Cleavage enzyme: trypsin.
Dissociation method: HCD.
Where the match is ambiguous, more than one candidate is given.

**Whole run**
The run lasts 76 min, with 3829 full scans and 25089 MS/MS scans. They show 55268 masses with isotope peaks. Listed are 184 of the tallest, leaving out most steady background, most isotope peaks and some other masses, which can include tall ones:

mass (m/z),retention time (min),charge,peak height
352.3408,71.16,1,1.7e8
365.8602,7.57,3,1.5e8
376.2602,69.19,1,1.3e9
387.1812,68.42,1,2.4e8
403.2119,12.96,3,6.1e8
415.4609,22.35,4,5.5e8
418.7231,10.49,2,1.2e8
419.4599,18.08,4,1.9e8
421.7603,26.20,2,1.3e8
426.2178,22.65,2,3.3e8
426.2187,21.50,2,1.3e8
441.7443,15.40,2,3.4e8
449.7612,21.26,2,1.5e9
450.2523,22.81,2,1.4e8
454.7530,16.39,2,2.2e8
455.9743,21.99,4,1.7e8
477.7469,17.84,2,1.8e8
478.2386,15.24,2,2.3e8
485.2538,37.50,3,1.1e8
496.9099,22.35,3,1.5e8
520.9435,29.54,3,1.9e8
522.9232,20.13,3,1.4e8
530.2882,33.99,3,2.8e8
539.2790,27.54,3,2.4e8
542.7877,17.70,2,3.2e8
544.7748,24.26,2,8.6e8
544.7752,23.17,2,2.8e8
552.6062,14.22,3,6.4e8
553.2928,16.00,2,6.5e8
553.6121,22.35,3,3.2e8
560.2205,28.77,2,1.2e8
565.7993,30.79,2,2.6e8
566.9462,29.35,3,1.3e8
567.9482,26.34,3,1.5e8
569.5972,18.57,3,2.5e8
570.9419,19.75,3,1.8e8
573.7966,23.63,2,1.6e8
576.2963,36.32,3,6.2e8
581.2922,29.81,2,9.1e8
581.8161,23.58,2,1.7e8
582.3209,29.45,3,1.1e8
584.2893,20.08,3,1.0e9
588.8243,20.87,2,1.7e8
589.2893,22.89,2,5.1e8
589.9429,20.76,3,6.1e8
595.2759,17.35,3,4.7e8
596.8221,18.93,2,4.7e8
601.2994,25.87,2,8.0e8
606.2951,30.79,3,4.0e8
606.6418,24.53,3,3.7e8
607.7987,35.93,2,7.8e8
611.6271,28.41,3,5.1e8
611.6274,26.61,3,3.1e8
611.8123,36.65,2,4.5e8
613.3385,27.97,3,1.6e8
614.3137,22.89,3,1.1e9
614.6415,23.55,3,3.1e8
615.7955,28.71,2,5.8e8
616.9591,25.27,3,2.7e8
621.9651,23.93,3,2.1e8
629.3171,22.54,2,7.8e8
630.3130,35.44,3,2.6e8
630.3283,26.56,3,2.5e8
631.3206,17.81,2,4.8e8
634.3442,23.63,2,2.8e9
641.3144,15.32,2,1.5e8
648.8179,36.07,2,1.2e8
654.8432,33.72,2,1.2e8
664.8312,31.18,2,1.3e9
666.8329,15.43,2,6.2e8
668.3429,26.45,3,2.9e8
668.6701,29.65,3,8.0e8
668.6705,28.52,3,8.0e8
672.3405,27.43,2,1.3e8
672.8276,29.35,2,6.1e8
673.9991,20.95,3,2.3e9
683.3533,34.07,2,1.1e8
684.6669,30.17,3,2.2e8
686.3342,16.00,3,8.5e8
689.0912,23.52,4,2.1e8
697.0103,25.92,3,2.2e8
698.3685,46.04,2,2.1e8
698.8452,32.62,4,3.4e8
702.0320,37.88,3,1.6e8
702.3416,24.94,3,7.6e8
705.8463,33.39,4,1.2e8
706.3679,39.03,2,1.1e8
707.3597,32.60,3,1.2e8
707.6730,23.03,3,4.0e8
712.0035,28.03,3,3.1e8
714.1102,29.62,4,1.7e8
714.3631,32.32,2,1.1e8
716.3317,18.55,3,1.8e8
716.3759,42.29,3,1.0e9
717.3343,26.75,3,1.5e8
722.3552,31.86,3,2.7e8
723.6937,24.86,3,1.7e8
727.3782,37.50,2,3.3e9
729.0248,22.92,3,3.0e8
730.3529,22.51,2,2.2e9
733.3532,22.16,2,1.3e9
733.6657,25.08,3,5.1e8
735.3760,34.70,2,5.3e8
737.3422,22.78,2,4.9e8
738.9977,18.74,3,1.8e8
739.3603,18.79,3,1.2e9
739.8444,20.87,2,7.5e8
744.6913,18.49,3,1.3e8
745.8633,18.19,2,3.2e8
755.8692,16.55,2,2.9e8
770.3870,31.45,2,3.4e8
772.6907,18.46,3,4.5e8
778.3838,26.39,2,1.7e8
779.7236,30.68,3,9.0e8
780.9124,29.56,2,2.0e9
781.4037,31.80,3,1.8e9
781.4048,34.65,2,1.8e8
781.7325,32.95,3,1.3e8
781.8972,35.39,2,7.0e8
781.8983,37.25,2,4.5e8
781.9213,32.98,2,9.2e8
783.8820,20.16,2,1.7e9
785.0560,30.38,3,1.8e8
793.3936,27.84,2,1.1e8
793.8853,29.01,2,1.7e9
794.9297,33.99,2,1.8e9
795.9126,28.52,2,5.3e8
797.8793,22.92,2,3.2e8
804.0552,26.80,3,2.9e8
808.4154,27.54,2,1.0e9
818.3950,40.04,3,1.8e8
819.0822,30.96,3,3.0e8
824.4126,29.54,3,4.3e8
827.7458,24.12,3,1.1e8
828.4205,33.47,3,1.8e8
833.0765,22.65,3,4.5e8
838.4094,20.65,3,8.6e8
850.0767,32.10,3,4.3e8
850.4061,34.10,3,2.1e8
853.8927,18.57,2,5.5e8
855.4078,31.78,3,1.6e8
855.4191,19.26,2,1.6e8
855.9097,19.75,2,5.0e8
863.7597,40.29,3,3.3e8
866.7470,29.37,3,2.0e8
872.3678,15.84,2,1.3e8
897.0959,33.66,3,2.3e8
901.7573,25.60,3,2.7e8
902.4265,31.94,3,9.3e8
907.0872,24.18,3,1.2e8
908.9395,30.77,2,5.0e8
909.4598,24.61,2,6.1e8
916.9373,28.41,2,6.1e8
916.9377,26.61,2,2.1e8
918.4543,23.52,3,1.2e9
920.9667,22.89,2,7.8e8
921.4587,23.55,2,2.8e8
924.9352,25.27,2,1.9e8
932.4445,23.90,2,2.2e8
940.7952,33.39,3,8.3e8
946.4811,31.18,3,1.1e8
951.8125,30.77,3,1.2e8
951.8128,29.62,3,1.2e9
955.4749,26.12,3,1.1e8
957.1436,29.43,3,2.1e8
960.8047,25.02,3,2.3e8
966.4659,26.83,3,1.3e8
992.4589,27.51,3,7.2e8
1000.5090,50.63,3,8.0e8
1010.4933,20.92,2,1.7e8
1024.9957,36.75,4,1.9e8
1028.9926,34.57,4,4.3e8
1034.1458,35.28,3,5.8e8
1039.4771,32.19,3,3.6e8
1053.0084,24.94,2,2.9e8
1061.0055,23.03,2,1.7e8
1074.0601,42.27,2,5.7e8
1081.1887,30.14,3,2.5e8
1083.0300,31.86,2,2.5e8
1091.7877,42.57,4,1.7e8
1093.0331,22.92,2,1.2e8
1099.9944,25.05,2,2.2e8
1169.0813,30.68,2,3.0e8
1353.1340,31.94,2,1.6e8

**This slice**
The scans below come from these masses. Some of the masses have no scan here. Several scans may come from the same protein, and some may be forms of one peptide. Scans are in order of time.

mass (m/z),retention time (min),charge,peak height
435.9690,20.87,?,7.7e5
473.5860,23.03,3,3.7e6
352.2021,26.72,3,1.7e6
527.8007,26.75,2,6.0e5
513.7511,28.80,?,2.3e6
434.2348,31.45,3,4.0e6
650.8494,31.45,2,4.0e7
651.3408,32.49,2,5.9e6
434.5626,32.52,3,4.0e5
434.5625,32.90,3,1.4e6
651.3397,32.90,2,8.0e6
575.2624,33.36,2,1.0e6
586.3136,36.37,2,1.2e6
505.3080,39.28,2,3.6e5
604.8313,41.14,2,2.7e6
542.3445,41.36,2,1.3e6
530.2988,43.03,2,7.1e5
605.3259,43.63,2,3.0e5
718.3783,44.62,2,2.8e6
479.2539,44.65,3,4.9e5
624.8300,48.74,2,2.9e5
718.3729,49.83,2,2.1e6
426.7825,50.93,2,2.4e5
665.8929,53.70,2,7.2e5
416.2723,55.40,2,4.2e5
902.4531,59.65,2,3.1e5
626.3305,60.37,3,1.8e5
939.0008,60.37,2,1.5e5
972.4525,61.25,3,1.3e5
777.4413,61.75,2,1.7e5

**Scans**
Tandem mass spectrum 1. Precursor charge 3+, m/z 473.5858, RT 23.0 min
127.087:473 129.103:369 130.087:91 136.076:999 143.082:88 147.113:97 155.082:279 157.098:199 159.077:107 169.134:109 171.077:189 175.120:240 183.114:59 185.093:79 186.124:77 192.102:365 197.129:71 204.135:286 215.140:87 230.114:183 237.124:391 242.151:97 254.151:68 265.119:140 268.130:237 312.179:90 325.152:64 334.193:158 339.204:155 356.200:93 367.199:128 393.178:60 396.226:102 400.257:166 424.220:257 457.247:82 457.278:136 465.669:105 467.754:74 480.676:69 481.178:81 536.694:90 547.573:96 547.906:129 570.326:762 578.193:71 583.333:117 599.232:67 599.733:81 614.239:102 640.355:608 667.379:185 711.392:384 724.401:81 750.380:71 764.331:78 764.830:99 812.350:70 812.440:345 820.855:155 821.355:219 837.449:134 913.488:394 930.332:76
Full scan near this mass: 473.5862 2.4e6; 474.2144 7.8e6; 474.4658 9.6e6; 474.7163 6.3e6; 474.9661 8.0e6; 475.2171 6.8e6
Sequence: YTGAITTAGGTIHR
Reliability: near certain, 99%
What each peak is: 175.120 y1, 312.179 y2, 583.333 y5, 640.355 y6, 711.392 y7, 356.200 y7(2+), 812.440 y8, 913.488 y9, 457.247 y9(2+), 265.119 b2, 393.178 b4, 237.124 a2, 230.114 TGA internal, 242.151 GAI internal, 136.076 imm. Y

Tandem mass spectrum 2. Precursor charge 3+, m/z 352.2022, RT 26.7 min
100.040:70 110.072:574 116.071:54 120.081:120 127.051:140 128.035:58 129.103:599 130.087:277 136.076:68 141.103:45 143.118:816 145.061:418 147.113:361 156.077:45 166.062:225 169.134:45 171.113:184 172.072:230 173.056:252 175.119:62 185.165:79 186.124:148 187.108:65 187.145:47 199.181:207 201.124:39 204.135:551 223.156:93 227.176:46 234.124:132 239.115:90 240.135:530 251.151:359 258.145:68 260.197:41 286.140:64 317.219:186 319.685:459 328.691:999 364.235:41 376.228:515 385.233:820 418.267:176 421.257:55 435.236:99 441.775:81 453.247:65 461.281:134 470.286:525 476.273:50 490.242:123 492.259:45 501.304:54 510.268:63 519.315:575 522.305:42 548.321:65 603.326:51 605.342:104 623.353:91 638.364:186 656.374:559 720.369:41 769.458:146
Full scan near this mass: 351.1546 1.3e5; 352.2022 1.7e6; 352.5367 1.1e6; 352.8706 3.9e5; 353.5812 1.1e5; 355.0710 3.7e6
Sequence: N(+0.98)GIIHTTIGK
Reliability: near certain, 99%
What each peak is: 147.113 y1, 204.135 y2, 317.219 y3, 418.267 y4, 519.315 y5, 656.374 y6, 328.691 y6(2+), 769.458 y7, 385.233 y7(2+), 441.775 y8(2+), 470.286 y9(2+), 173.056 b2, 286.140 b3, 129.103 y1-H2O, 130.087 y1-NH3, 186.124 y2-H2O, 187.108 y2-NH3, 201.124 y4-NH3(2+), 501.304 y5-H2O, 638.364 y6-H2O, 319.685 y6-H2O(2+), 376.228 y7-H2O(2+), 461.281 y9-H2O(2+), 720.369 b7-H2O, 145.061 a2, 258.145 a3, 143.118 GI-CO internal, 171.113 GI internal, 199.181 II-CO internal, 223.156 IH-CO internal, 227.176 II internal, 239.115 HT internal, 251.151 IH internal, 364.235 IIH internal, 421.257 GIIH internal, 453.247 IHTT internal, 110.072 imm. H

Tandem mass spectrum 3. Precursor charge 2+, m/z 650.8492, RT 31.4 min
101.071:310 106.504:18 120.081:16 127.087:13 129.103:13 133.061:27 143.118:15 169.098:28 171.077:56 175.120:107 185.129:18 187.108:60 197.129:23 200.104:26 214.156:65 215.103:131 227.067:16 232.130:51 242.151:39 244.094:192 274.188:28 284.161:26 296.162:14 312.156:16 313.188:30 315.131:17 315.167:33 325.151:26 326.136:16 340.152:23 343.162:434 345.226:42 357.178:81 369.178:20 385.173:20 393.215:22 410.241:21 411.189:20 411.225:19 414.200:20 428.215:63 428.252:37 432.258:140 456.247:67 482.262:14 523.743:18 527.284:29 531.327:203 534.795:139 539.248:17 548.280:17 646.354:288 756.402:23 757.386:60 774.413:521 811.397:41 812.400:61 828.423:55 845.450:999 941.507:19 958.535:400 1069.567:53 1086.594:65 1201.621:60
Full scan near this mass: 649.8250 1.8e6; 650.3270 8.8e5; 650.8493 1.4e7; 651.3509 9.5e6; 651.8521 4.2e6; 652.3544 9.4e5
Sequence: VDQLAQDVSAVR
Reliability: near certain, 99%
What each peak is: 175.120 y1, 274.188 y2, 345.226 y3, 432.258 y4, 531.327 y5, 646.354 y6, 774.413 y7, 845.450 y8, 958.535 y9, 1086.594 y10, 1201.621 y11, 215.103 b2, 343.162 b3, 456.247 b4, 527.284 b5, 756.402 y7-H2O, 757.386 y7-NH3, 828.423 y8-NH3, 941.507 y9-NH3, 1069.567 y10-NH3, 534.795 y10-H2O(2+), 325.151 b3-H2O, 326.136 b3-NH3, 187.108 a2, 315.167 a3, 428.252 a4, 185.129 LA internal, 200.104 AQ internal, 214.156 QL-CO internal, 242.151 QL internal, 244.094 DQ internal, 313.188 QLA internal, 315.131 AQD internal, 357.178 DQL internal, 414.200 AQDV internal, 428.215 DQLA internal, 101.071 imm. Q

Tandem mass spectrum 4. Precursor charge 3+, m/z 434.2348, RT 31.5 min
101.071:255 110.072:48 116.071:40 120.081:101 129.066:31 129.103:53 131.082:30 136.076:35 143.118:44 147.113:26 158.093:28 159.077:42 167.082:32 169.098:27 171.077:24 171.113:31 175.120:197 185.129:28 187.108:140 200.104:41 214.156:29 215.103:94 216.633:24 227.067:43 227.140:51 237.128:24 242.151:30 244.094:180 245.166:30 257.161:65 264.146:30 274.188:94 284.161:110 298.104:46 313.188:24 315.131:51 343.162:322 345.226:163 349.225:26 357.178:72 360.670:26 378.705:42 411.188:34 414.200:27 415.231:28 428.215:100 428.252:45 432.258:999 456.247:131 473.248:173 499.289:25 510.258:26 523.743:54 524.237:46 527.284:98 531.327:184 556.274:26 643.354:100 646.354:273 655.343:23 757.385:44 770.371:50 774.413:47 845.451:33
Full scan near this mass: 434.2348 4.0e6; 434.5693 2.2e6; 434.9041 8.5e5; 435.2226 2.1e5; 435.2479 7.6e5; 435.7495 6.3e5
The same neutral mass as scan 3, at another charge and at about the same time. Recurring here: scan 3's y1, y2, y3, y4, y5, y6, y7 and y8.
Sequence: VDQLAQDVSAVR
Reliability: near certain, 99%
What each peak is: 175.120 y1, 274.188 y2, 345.226 y3, 432.258 y4, 216.633 y4(2+), 531.327 y5, 646.354 y6, 774.413 y7, 845.451 y8, 215.103 b2, 343.162 b3, 456.247 b4, 527.284 b5, 655.343 b6, 770.371 b7, 158.093 y1-NH3, 257.161 y2-NH3, 415.231 y4-NH3, 757.385 y7-NH3, 378.705 y7-H2O(2+), 510.258 b5-NH3, 187.108 a2, 428.252 a4, 499.289 a5, 131.082 SA-CO internal, 143.118 AV-CO internal, 159.077 SA internal, 171.113 AV internal, 185.129 LA internal, 200.104 AQ internal, 214.156 QL-CO internal, 242.151 QL internal, 244.094 DQ internal, 313.188 QLA internal, 315.131 AQD internal, 357.178 DQL internal, 414.200 AQDV internal, 428.215 DQLA internal, 101.071 imm. Q

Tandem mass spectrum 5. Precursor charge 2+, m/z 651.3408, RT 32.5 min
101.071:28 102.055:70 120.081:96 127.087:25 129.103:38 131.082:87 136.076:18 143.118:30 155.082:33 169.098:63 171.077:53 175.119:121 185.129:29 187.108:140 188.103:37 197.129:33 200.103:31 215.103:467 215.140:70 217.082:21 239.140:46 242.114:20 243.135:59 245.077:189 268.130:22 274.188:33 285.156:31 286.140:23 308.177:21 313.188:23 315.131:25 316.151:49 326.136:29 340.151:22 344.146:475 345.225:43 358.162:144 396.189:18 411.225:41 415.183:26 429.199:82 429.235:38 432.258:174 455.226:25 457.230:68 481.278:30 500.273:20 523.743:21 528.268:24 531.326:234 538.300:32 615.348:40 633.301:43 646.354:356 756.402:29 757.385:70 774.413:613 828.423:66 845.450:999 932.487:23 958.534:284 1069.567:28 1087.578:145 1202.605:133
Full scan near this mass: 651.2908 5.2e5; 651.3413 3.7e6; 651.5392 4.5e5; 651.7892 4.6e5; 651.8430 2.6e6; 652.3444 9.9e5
Relative to scan 3, this peptide measures about 0.98 Da heavier. Shared peaks include scan 3's y2, y3, y4, y5, y6, y7, y8 and y9. Moved by the same mass: scan 3's b3 to 344.146, b4 to 457.230, b5 to 528.268, y10 to 1087.578, y11 to 1202.605.
Sequence: VDQ(+0.98)LAQDVSAVR
Reliability: near certain, 99%
What each peak is: 175.119 y1, 274.188 y2, 345.225 y3, 432.258 y4, 531.326 y5, 646.354 y6, 774.413 y7, 845.450 y8, 958.534 y9, 1087.578 y10, 1202.605 y11, 215.103 b2, 344.146 b3, 457.230 b4, 528.268 b5, 756.402 y7-H2O, 757.385 y7-NH3, 828.423 y8-NH3, 1069.567 y10-H2O, 326.136 b3-H2O, 187.108 a2, 316.151 a3, 429.235 a4, 500.273 a5, 185.129 LA internal, 200.103 AQ internal, 215.140 Q(+0.98)L-CO internal, 217.082 DQ(+0.98)-CO internal, 243.135 Q(+0.98)L internal, 245.077 DQ(+0.98) internal, 313.188 LAQ internal, 315.131 AQD internal, 358.162 DQ(+0.98)L internal, 429.199 DQ(+0.98)LA internal, 101.071 imm. Q

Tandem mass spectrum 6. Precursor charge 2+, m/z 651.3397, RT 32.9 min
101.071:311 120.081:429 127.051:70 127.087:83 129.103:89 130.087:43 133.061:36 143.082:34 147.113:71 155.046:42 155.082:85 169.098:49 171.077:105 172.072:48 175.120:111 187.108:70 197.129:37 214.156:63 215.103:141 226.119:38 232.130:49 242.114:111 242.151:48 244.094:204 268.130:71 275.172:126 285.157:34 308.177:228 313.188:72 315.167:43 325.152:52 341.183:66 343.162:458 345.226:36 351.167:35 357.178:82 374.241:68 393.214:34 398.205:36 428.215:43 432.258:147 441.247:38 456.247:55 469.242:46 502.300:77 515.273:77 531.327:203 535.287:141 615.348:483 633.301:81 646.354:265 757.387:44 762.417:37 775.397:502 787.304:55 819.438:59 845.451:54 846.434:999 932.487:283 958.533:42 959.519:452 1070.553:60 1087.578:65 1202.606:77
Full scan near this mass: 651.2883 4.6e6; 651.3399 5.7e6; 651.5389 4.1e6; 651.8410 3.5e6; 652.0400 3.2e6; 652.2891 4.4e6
The same precursor as scan 5 and at about the same time. A modification may sit on another residue here, which would move the fragments between the two sites. The peaks in common include scan 5's b2, y1, y3, y4, y5, y6, y10 and y11.
Sequence: VDQLAQ(+0.98)DVSAVR
Reliability: near certain, 99%
What each peak is: 175.120 y1, 345.226 y3, 432.258 y4, 531.327 y5, 646.354 y6, 775.397 y7, 846.434 y8, 959.519 y9, 1087.578 y10, 1202.606 y11, 215.103 b2, 343.162 b3, 456.247 b4, 757.387 y7-H2O, 1070.553 y10-NH3, 535.287 y10-H2O(2+), 325.152 b3-H2O, 187.108 a2, 315.167 a3, 214.156 QL-CO internal, 242.151 QL internal, 244.094 DQ internal, 313.188 QLA internal, 357.178 DQL internal, 428.215 DQLA internal, 101.071 imm. Q

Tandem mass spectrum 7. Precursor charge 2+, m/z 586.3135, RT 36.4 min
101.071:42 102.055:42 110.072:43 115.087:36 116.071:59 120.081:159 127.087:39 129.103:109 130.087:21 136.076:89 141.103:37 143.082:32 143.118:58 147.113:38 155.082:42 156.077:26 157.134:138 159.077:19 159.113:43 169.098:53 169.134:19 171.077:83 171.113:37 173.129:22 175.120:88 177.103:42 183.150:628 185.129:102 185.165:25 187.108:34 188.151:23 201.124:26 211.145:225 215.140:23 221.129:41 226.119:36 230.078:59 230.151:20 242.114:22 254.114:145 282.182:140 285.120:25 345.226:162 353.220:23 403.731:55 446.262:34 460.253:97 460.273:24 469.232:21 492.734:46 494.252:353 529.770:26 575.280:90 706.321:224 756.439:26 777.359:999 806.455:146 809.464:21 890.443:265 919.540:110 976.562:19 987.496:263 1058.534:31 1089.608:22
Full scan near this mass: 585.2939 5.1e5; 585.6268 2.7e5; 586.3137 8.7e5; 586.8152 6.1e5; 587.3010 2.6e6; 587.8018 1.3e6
Sequence: IAPIAMDDGLR
Reliability: near certain, 99%
What each peak is: 175.120 y1, 345.226 y3, 460.253 y4, 575.280 y5, 706.321 y6, 777.359 y7, 890.443 y8, 987.496 y9, 494.252 y9(2+), 1058.534 y10, 529.770 y10(2+), 185.129 b2, 282.182 b3, 157.134 a2, 141.103 AP-CO internal, 143.118 GL-CO internal, 169.098 AP internal, 171.113 GL internal, 183.150 PI-CO internal, 211.145 PI internal, 353.220 APIA internal

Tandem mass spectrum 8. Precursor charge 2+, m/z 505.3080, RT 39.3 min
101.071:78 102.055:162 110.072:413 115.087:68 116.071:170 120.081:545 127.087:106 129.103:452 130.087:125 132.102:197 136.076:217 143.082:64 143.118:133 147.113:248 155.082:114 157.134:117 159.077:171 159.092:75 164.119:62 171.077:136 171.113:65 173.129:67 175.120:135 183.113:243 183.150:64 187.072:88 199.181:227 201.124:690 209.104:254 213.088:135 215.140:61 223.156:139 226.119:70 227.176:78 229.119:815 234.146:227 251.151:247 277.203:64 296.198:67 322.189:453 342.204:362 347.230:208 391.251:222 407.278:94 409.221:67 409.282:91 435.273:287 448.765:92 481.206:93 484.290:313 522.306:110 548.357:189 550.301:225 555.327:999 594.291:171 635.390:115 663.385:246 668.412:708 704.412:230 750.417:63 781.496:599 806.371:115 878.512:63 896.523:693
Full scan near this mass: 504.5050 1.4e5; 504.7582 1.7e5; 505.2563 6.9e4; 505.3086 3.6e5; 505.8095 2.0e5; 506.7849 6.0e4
Sequence: LDLIAHISK
Reliability: near certain, 99%
What each peak is: 147.113 y1, 234.146 y2, 347.230 y3, 484.290 y4, 555.327 y5, 668.412 y6, 781.496 y7, 391.251 y7(2+), 896.523 y8, 448.765 y8(2+), 229.119 b2, 342.204 b3, 663.385 b6, 129.103 y1-H2O, 130.087 y1-NH3, 878.512 y8-H2O, 201.124 a2, 635.390 a6, 199.181 LI-CO internal, 209.104 AH internal, 223.156 HI-CO internal, 227.176 LI internal, 251.151 HI internal, 322.189 IAH internal, 409.221 AHIS internal, 435.273 LIAH internal, 110.072 imm. H

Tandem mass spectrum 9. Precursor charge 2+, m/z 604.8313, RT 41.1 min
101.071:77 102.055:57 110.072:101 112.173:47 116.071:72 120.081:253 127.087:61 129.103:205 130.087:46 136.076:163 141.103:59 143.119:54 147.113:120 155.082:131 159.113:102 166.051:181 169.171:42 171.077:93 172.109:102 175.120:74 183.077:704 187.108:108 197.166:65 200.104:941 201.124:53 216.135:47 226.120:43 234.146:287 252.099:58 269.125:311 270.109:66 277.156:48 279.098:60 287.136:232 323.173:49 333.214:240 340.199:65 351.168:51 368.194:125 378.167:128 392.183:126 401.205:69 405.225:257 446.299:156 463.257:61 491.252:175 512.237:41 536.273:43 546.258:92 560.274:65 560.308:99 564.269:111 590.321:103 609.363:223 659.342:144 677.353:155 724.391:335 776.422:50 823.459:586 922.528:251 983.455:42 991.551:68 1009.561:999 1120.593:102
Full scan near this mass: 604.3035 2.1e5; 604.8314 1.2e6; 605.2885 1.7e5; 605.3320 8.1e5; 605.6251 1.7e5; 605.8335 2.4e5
Sequence: AQSVVDYLVSK
Reliability: near certain, 99%
What each peak is: 147.113 y1, 234.146 y2, 333.214 y3, 446.299 y4, 609.363 y5, 724.391 y6, 823.459 y7, 922.528 y8, 1009.561 y9, 200.104 b2, 287.136 b3, 129.103 y1-H2O, 130.087 y1-NH3, 216.135 y2-H2O, 991.551 y9-H2O, 1120.593 y10-NH3, 560.308 y10-H2O(2+), 183.077 b2-NH3, 269.125 b3-H2O, 270.109 b3-NH3, 368.194 b4-H2O, 172.109 a2, 159.113 SV-CO internal, 187.108 SV internal, 277.156 YL internal, 279.098 DY internal, 378.167 VDY internal, 392.183 DYL internal, 401.205 SVVD internal, 463.257 YLVS internal, 491.252 VDYL internal, 101.071 imm. Q, 136.076 imm. Y

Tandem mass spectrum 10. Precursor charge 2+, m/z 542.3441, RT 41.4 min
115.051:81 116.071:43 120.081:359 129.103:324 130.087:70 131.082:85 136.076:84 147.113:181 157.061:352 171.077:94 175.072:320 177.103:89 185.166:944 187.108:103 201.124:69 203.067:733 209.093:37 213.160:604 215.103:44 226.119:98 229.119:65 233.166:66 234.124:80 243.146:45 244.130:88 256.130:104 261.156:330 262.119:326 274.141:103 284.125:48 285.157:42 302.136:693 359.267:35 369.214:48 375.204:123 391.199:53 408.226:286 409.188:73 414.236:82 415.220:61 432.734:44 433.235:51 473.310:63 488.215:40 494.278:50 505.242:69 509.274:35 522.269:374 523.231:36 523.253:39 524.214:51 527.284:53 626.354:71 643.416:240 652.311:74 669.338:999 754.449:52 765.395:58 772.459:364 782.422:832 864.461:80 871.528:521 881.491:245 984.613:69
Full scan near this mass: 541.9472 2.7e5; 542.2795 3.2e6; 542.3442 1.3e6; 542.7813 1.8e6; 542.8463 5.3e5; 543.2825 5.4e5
Sequence: VLVEGINLVK
Reliability: near certain, 99%
What each peak is: 147.113 y1, 359.267 y3, 473.310 y4, 643.416 y6, 772.459 y7, 871.528 y8, 984.613 y9, 213.160 b2, 129.103 y1-H2O, 130.087 y1-NH3, 754.449 y7-H2O, 185.166 a2, 285.157 GIN internal

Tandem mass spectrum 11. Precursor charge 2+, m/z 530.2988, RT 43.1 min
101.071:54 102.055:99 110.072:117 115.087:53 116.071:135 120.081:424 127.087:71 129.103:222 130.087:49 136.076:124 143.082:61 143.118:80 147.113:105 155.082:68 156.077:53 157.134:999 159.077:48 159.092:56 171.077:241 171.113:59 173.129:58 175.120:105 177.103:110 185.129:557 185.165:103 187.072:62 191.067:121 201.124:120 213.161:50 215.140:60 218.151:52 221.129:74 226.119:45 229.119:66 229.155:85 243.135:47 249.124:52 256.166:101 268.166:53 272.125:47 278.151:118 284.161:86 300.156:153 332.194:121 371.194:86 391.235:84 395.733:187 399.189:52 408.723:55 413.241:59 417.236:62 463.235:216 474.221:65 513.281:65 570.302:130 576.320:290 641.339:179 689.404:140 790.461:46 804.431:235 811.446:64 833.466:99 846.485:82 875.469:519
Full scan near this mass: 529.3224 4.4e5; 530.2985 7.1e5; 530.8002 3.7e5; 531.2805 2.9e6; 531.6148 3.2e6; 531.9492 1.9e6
Sequence: ALADIIMNAK
Reliability: near certain, 99%
What each peak is: 147.113 y1, 218.151 y2, 332.194 y3, 463.235 y4, 576.320 y5, 689.404 y6, 804.431 y7, 875.469 y8, 185.129 b2, 256.166 b3, 371.194 b4, 129.103 y1-H2O, 130.087 y1-NH3, 201.124 y2-NH3, 157.134 a2, 159.077 AD-CO internal, 187.072 AD internal, 229.119 DI internal, 300.156 LAD internal, 413.241 LADI internal

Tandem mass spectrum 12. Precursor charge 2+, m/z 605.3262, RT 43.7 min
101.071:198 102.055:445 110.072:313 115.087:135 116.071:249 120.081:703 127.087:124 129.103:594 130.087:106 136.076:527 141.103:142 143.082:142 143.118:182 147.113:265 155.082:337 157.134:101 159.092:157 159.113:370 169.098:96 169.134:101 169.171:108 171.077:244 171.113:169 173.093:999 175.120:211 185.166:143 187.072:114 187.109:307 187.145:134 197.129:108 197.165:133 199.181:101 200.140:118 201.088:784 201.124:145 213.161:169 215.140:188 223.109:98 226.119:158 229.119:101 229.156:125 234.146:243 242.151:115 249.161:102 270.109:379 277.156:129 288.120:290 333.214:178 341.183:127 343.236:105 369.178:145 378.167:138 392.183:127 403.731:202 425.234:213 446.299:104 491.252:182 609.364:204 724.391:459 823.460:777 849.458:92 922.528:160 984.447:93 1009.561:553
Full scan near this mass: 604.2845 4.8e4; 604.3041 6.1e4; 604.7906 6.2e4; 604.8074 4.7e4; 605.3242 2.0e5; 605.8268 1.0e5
Against scan 9, the neutral mass is about 0.99 Da heavier. Recurring here: that scan's y2, y3, y4, y5, y6, y7, y8 and y9. Shifted by that mass: that scan's b2 to 201.088, b3 to 288.120.
Sequence: AQ(+0.98)SVVDYLVSK
Reliability: near certain, 98%
What each peak is: 147.113 y1, 234.146 y2, 333.214 y3, 446.299 y4, 609.364 y5, 724.391 y6, 823.460 y7, 922.528 y8, 1009.561 y9, 201.088 b2, 288.120 b3, 129.103 y1-H2O, 130.087 y1-NH3, 270.109 b3-H2O, 369.178 b4-H2O, 173.093 a2, 159.113 SV-CO internal, 169.098 SV-H2O internal, 185.166 LV-CO internal, 187.109 SV internal, 213.161 LV internal, 249.161 YL-CO internal, 277.156 YL internal, 378.167 VDY internal, 392.183 DYL internal, 491.252 VDYL internal, 136.076 imm. Y

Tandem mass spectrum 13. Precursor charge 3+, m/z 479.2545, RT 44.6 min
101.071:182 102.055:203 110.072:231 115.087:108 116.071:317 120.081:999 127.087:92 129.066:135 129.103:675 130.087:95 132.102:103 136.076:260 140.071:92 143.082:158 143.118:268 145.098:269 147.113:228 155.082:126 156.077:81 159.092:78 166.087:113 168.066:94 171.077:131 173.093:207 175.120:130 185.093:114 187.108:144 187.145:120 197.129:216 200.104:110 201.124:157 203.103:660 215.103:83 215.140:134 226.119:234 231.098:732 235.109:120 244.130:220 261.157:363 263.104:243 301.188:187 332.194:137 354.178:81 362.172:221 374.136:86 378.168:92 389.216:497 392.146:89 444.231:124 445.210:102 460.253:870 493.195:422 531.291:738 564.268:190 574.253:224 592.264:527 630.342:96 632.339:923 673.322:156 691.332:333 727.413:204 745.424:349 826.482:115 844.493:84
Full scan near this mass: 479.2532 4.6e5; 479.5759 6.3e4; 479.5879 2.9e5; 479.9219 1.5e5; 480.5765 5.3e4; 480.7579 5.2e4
Sequence: TEFDVVLTAAGANK
Reliability: near certain, 99%
What each peak is: 147.113 y1, 261.157 y2, 332.194 y3, 389.216 y4, 460.253 y5, 531.291 y6, 632.339 y7, 745.424 y8, 844.493 y9, 231.098 b2, 378.168 b3, 493.195 b4, 592.264 b5, 691.332 b6, 129.103 y1-H2O, 130.087 y1-NH3, 244.130 y2-NH3, 727.413 y8-H2O, 826.482 y9-H2O, 574.253 b5-H2O, 673.322 b6-H2O, 203.103 a2, 564.268 a5, 101.071 AG-CO internal, 115.087 AA-CO internal, 129.066 AG internal, 143.082 AA internal, 145.098 TA-CO internal, 155.082 TA-H2O internal, 173.093 TA internal, 187.108 DV-CO internal, 187.145 LT-CO internal, 197.129 LT-H2O internal, 200.104 AAG internal, 215.103 DV internal, 215.140 LT internal, 235.109 FD-CO internal, 263.104 FD internal, 362.172 FDV internal, 374.136 EFD-H2O internal, 392.146 EFD internal, 102.055 imm. E, 120.081 imm. F

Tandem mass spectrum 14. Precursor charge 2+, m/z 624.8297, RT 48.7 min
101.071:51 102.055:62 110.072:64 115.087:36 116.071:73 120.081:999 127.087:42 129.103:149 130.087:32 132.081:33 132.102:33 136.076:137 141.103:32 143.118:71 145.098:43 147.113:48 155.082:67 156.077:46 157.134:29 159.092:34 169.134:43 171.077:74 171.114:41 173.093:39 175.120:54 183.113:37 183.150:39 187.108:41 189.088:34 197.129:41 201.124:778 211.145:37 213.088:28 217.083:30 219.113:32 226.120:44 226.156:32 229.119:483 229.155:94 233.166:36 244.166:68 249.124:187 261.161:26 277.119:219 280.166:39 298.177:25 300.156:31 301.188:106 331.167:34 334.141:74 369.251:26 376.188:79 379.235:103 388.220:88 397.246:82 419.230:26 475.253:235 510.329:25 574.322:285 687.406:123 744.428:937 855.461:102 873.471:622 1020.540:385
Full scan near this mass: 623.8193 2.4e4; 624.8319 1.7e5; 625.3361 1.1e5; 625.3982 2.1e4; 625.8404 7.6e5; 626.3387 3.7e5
Sequence: DLFEGLVSSGPK
Reliability: near certain, 99%
What each peak is: 147.113 y1, 244.166 y2, 301.188 y3, 388.220 y4, 475.253 y5, 574.322 y6, 687.406 y7, 744.428 y8, 873.471 y9, 1020.540 y10, 229.119 b2, 376.188 b3, 129.103 y1-H2O, 130.087 y1-NH3, 226.156 y2-H2O, 855.461 y9-H2O, 201.124 a2, 127.087 GP-CO internal, 143.118 GL-CO internal, 155.082 GP internal, 171.114 GL internal, 187.108 VS internal, 233.166 LF-CO internal, 249.124 FE-CO internal, 261.161 LF internal, 277.119 FE internal, 300.156 EGL internal, 334.141 FEG internal, 102.055 imm. E, 120.081 imm. F

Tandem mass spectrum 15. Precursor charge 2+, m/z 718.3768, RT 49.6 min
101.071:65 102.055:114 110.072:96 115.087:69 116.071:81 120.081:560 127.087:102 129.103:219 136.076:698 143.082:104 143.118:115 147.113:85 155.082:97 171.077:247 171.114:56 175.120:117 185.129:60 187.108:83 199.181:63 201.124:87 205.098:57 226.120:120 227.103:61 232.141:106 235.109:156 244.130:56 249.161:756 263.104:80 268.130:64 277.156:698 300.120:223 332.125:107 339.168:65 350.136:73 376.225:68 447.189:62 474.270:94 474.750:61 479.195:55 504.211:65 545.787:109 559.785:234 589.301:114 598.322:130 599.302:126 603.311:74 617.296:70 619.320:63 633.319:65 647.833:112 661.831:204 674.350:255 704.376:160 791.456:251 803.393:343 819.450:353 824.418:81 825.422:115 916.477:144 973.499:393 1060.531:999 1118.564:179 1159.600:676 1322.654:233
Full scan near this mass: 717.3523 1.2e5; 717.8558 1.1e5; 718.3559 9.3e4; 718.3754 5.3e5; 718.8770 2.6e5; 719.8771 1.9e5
Sequence: YLVSGLEAELEGR
Reliability: near certain, 99%
What each peak is: 175.120 y1, 232.141 y2, 474.270 y4, 603.311 y5, 674.350 y6, 803.393 y7, 916.477 y8, 973.499 y9, 1060.531 y10, 1159.600 y11, 277.156 b2, 376.225 b3, 249.161 a2, 143.118 GL-CO internal, 171.114 GL internal, 187.108 VS internal, 226.120 VSG-H2O internal, 244.130 VSG internal, 102.055 imm. E, 136.076 imm. Y

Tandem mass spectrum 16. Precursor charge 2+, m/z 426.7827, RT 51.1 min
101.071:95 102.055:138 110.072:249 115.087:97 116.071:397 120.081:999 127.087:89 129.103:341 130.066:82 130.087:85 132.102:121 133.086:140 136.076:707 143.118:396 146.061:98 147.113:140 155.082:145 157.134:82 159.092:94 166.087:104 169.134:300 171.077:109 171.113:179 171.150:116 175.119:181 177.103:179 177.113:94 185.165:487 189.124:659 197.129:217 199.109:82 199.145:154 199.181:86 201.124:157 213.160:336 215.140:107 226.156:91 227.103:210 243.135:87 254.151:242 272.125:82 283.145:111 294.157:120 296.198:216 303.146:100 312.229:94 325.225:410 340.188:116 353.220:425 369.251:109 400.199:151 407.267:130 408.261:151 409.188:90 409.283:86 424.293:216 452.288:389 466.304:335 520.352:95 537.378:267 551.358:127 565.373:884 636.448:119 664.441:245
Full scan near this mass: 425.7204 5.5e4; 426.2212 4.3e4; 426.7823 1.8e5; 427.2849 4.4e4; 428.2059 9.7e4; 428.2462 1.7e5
Sequence: LGAPLIVVA
Reliability: very likely, 95%
What each peak is: 189.124 y2, 171.113 b2, 452.288 b5, 565.373 b6, 664.441 b7, 143.118 a2, 424.293 a5, 537.378 a6, 636.448 a7, 312.229 IVV internal

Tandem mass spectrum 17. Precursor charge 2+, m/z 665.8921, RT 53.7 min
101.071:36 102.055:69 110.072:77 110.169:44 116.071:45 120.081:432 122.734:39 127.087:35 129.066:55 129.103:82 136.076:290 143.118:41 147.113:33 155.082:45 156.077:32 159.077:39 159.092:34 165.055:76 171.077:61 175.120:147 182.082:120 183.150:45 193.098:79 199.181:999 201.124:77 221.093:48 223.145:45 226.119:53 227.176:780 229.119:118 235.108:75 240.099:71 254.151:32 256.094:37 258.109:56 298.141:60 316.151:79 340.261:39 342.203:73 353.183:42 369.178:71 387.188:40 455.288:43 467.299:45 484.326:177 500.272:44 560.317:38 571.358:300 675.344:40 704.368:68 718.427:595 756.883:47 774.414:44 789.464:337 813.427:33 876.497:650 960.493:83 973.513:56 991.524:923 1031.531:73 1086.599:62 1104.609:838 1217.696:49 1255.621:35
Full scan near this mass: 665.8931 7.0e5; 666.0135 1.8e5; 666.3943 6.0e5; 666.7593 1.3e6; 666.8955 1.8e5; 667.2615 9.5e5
Sequence: LLLDSAFSPIVR
Reliability: near certain, 99%
What each peak is: 175.120 y1, 484.326 y4, 571.358 y5, 718.427 y6, 789.464 y7, 876.497 y8, 991.524 y9, 1104.609 y10, 1217.696 y11, 227.176 b2, 340.261 b3, 455.288 b4, 467.299 y4-NH3, 973.513 y9-H2O, 1086.599 y10-H2O, 199.181 a2, 159.077 SA internal, 201.124 LD-CO internal, 229.119 LD internal, 235.108 FS internal, 298.141 LDS-H2O internal, 316.151 LDS internal, 342.203 LLD internal, 387.188 LDSA internal, 120.081 imm. F

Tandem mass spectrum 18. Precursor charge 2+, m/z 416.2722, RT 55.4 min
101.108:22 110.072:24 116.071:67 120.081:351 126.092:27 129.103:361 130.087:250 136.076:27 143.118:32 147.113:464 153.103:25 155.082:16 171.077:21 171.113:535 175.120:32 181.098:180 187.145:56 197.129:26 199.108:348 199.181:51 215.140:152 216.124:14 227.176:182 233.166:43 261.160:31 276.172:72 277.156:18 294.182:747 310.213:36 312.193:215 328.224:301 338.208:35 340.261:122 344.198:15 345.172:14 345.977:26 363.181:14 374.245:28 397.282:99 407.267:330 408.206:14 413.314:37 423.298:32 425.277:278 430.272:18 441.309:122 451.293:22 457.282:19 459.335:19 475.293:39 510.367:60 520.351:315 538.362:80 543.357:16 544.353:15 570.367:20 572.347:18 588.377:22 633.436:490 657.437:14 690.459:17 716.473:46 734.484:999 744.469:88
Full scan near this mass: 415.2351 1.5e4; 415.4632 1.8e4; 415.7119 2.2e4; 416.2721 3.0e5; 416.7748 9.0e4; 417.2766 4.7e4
Sequence: PTLLLFK
Reliability: near certain, 99%
What each peak is: 147.113 y1, 294.182 y2, 407.267 y3, 520.351 y4, 633.436 y5, 734.484 y6, 199.108 b2, 312.193 b3, 425.277 b4, 538.362 b5, 129.103 y1-H2O, 130.087 y1-NH3, 276.172 y2-H2O, 277.156 y2-NH3, 716.473 y6-H2O, 181.098 b2-H2O, 171.113 a2, 397.282 a4, 510.367 a5, 187.145 TL-CO internal, 197.129 TL-H2O internal, 199.181 LL-CO internal, 215.140 TL internal, 227.176 LL internal, 233.166 LF-CO internal, 261.160 LF internal, 310.213 TLL-H2O internal, 328.224 TLL internal, 340.261 LLL internal, 374.245 LLF internal, 441.309 TLLL internal, 101.108 imm. K, 120.081 imm. F

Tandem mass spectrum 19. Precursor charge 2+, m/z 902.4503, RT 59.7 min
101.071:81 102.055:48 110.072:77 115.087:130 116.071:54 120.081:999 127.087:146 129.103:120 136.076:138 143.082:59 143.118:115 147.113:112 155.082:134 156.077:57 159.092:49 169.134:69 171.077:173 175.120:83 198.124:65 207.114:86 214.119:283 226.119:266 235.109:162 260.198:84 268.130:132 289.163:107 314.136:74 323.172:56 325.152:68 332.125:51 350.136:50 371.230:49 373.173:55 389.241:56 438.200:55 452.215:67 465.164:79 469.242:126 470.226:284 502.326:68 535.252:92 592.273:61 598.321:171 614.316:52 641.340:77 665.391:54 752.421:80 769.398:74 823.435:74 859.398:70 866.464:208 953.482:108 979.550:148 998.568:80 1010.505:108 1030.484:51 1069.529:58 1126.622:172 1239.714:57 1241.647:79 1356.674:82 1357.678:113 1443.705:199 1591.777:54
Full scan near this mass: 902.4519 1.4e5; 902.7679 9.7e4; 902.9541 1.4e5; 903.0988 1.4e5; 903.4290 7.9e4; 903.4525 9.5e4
Sequence: GGVFSDDFINSYLELK
Reliability: near certain, 99%
What each peak is: 147.113 y1, 260.198 y2, 389.241 y3, 502.326 y4, 665.391 y5, 752.421 y6, 866.464 y7, 979.550 y8, 1126.622 y9, 1241.647 y10, 1356.674 y11, 1443.705 y12, 214.119 b3, 129.103 y1-H2O, 371.230 y3-H2O, 332.125 FSD-H2O internal, 350.136 FSD internal, 465.164 FSDD internal, 102.055 imm. E, 120.081 imm. F, 136.076 imm. Y, 1357.678 y11 M+1

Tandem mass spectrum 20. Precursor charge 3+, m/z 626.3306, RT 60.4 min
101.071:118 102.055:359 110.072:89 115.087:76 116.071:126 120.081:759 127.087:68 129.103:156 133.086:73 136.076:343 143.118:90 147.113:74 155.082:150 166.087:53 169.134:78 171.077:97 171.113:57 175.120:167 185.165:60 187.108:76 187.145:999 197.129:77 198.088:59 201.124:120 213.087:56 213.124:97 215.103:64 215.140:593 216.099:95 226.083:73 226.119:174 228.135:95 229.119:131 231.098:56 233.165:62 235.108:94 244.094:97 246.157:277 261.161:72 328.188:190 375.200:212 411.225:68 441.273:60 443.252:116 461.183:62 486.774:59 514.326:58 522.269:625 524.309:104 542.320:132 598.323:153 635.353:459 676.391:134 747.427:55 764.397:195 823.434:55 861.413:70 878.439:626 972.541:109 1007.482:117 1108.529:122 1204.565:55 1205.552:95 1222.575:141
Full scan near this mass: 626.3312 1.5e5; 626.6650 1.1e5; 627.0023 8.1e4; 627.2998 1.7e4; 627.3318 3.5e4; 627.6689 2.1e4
Sequence: TLLDVLNTENELFEAR
Reliability: near certain, 99%
What each peak is: 175.120 y1, 246.157 y2, 375.200 y3, 522.269 y4, 635.353 y5, 764.397 y6, 878.439 y7, 1007.482 y8, 1108.529 y9, 1222.575 y10, 215.140 b2, 443.252 b4, 542.320 b5, 861.413 y7-NH3, 1204.565 y10-H2O, 1205.552 y10-NH3, 197.129 b2-H2O, 524.309 b5-H2O, 187.145 a2, 514.326 a5, 187.108 DV-CO internal, 198.088 NT-H2O internal, 201.124 LD-CO internal, 213.087 TE-H2O internal, 215.103 DV internal, 216.099 NT internal, 226.083 EN-H2O internal, 228.135 LN internal, 229.119 LD internal, 231.098 TE internal, 233.165 LF-CO internal, 244.094 EN internal, 261.161 LF internal, 328.188 LDV internal, 441.273 LLDV internal, 102.055 imm. E, 120.081 imm. F

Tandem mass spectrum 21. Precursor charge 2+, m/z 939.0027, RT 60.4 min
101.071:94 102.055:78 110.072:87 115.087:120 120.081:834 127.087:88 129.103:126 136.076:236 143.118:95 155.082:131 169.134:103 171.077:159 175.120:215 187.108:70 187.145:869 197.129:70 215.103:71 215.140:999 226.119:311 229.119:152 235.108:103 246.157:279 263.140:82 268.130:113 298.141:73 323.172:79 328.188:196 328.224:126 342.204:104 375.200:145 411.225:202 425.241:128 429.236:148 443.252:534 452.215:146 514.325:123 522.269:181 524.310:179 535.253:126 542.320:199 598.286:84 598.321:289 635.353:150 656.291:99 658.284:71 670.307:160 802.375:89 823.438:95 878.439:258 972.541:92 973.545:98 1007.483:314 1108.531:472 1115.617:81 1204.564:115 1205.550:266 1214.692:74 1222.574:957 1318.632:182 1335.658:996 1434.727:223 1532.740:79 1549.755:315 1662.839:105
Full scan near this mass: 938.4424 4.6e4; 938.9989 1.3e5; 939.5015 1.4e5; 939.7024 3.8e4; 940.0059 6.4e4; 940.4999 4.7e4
The same neutral mass as scan 20, in a different charge state and at about the same time. The peaks in common include scan 20's y2, y3, y4, y5, y7, y8, y9 and y10.
Sequence: TLLDVLNTENELFEAR
Reliability: very likely, 90%
What each peak is: 175.120 y1, 246.157 y2, 375.200 y3, 522.269 y4, 635.353 y5, 878.439 y7, 1007.483 y8, 1108.531 y9, 1222.574 y10, 1335.658 y11, 1434.727 y12, 1549.755 y13, 1662.839 y14, 215.140 b2, 328.224 b3, 443.252 b4, 542.320 b5, 1204.564 y10-H2O, 1205.550 y10-NH3, 1318.632 y11-NH3, 1532.740 y13-NH3, 197.129 b2-H2O, 425.241 b4-H2O, 524.310 b5-H2O, 187.145 a2, 514.325 a5, 187.108 DV-CO internal, 215.103 DV internal, 229.119 LD internal, 328.188 LDV internal, 342.204 LLD internal, 102.055 imm. E, 120.081 imm. F

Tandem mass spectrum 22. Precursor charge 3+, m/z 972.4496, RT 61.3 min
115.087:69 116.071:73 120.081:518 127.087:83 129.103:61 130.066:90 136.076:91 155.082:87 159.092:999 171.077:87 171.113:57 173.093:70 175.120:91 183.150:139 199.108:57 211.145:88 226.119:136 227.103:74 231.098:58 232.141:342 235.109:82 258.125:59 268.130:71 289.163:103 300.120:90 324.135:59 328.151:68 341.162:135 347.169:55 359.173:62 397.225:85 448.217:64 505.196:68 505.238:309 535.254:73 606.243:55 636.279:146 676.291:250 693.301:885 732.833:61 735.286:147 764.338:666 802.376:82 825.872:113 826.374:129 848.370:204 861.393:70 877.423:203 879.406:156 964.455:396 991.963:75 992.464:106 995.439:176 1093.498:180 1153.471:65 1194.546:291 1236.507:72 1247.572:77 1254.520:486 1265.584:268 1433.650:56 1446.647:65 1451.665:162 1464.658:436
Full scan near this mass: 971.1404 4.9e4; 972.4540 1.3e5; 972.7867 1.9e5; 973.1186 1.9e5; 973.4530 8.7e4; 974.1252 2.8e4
Sequence: TPEYDELFSGDPIWATESIAGMGVDGR as its M+2 isotope
Reliability: very likely, 85%
What each peak is: 175.120 y1, 232.141 y2, 347.169 y3, 199.108 b2, 328.151 b3, 606.243 b5, 735.286 b6, 848.370 b7, 995.439 b8, 1254.520 b11, 1464.658 b13, 1236.507 b11-H2O, 1446.647 b13-H2O, 171.113 a2, 341.162 WAT-H2O internal, 359.173 WAT internal, 397.225 PIW internal, 505.196 PEYD internal, 120.081 imm. F, 136.076 imm. Y, 159.092 imm. W

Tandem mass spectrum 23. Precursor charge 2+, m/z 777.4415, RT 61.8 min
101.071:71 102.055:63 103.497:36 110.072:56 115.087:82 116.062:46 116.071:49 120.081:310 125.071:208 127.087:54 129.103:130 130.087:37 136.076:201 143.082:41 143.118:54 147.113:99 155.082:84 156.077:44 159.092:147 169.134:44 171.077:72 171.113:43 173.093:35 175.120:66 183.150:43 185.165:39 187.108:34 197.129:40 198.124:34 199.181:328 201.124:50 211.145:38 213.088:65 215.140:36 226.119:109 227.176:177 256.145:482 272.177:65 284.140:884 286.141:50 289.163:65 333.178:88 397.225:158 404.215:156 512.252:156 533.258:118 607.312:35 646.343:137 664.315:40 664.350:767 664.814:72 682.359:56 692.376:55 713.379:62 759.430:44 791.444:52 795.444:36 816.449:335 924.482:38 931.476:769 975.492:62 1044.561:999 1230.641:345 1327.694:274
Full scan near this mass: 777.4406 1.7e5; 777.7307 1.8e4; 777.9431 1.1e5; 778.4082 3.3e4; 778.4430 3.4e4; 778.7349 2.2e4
Sequence: LLPWIDGLLEAGEK
Reliability: very likely, 90%
What each peak is: 147.113 y1, 333.178 y3, 404.215 y4, 533.258 y5, 646.343 y6, 759.430 y7, 816.449 y8, 931.476 y9, 1044.561 y10, 1230.641 y11, 1327.694 y12, 664.350 y12(2+), 227.176 b2, 795.444 b7, 129.103 y1-H2O, 130.087 y1-NH3, 607.312 y11-NH3(2+), 199.181 a2, 143.118 GL-CO internal, 171.113 GL internal, 183.150 LP-CO internal, 211.145 LP internal, 256.145 PW-CO internal, 284.140 PW internal, 286.141 IDG internal, 397.225 LPW internal, 512.252 PWID internal, 682.359 PWIDGL internal, 102.055 imm. E, 159.092 imm. W

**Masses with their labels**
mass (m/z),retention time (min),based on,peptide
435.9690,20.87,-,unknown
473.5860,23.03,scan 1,YTGAITTAGGTIHR
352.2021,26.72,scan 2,N(+0.98)GIIHTTIGK
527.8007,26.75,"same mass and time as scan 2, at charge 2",N(+0.98)GIIHTTIGK
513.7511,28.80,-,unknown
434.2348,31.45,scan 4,VDQLAQDVSAVR
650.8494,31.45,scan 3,VDQLAQDVSAVR
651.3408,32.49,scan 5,VDQ(+0.98)LAQDVSAVR
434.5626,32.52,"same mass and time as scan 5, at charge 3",VDQ(+0.98)LAQDVSAVR
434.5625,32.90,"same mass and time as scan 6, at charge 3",VDQLAQ(+0.98)DVSAVR
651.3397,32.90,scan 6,VDQLAQ(+0.98)DVSAVR
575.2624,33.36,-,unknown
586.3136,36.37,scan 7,IAPIAMDDGLR
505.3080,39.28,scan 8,LDLIAHISK
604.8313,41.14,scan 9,AQSVVDYLVSK
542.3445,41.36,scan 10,VLVEGINLVK
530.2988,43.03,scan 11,ALADIIMNAK
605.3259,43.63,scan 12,AQ(+0.98)SVVDYLVSK
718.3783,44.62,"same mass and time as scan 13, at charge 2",TEFDVVLTAAGANK
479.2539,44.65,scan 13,TEFDVVLTAAGANK
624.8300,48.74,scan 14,DLFEGLVSSGPK
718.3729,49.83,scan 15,YLVSGLEAELEGR
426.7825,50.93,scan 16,LGAPLIVVA
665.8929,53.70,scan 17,LLLDSAFSPIVR
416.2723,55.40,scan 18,PTLLLFK
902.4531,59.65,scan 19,GGVFSDDFINSYLELK
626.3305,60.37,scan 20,TLLDVLNTENELFEAR
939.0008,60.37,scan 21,TLLDVLNTENELFEAR
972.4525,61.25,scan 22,TPEYDELFSGDPIWATESIAGMGVDGR as its M+2 isotope
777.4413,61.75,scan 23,LLPWIDGLLEAGEK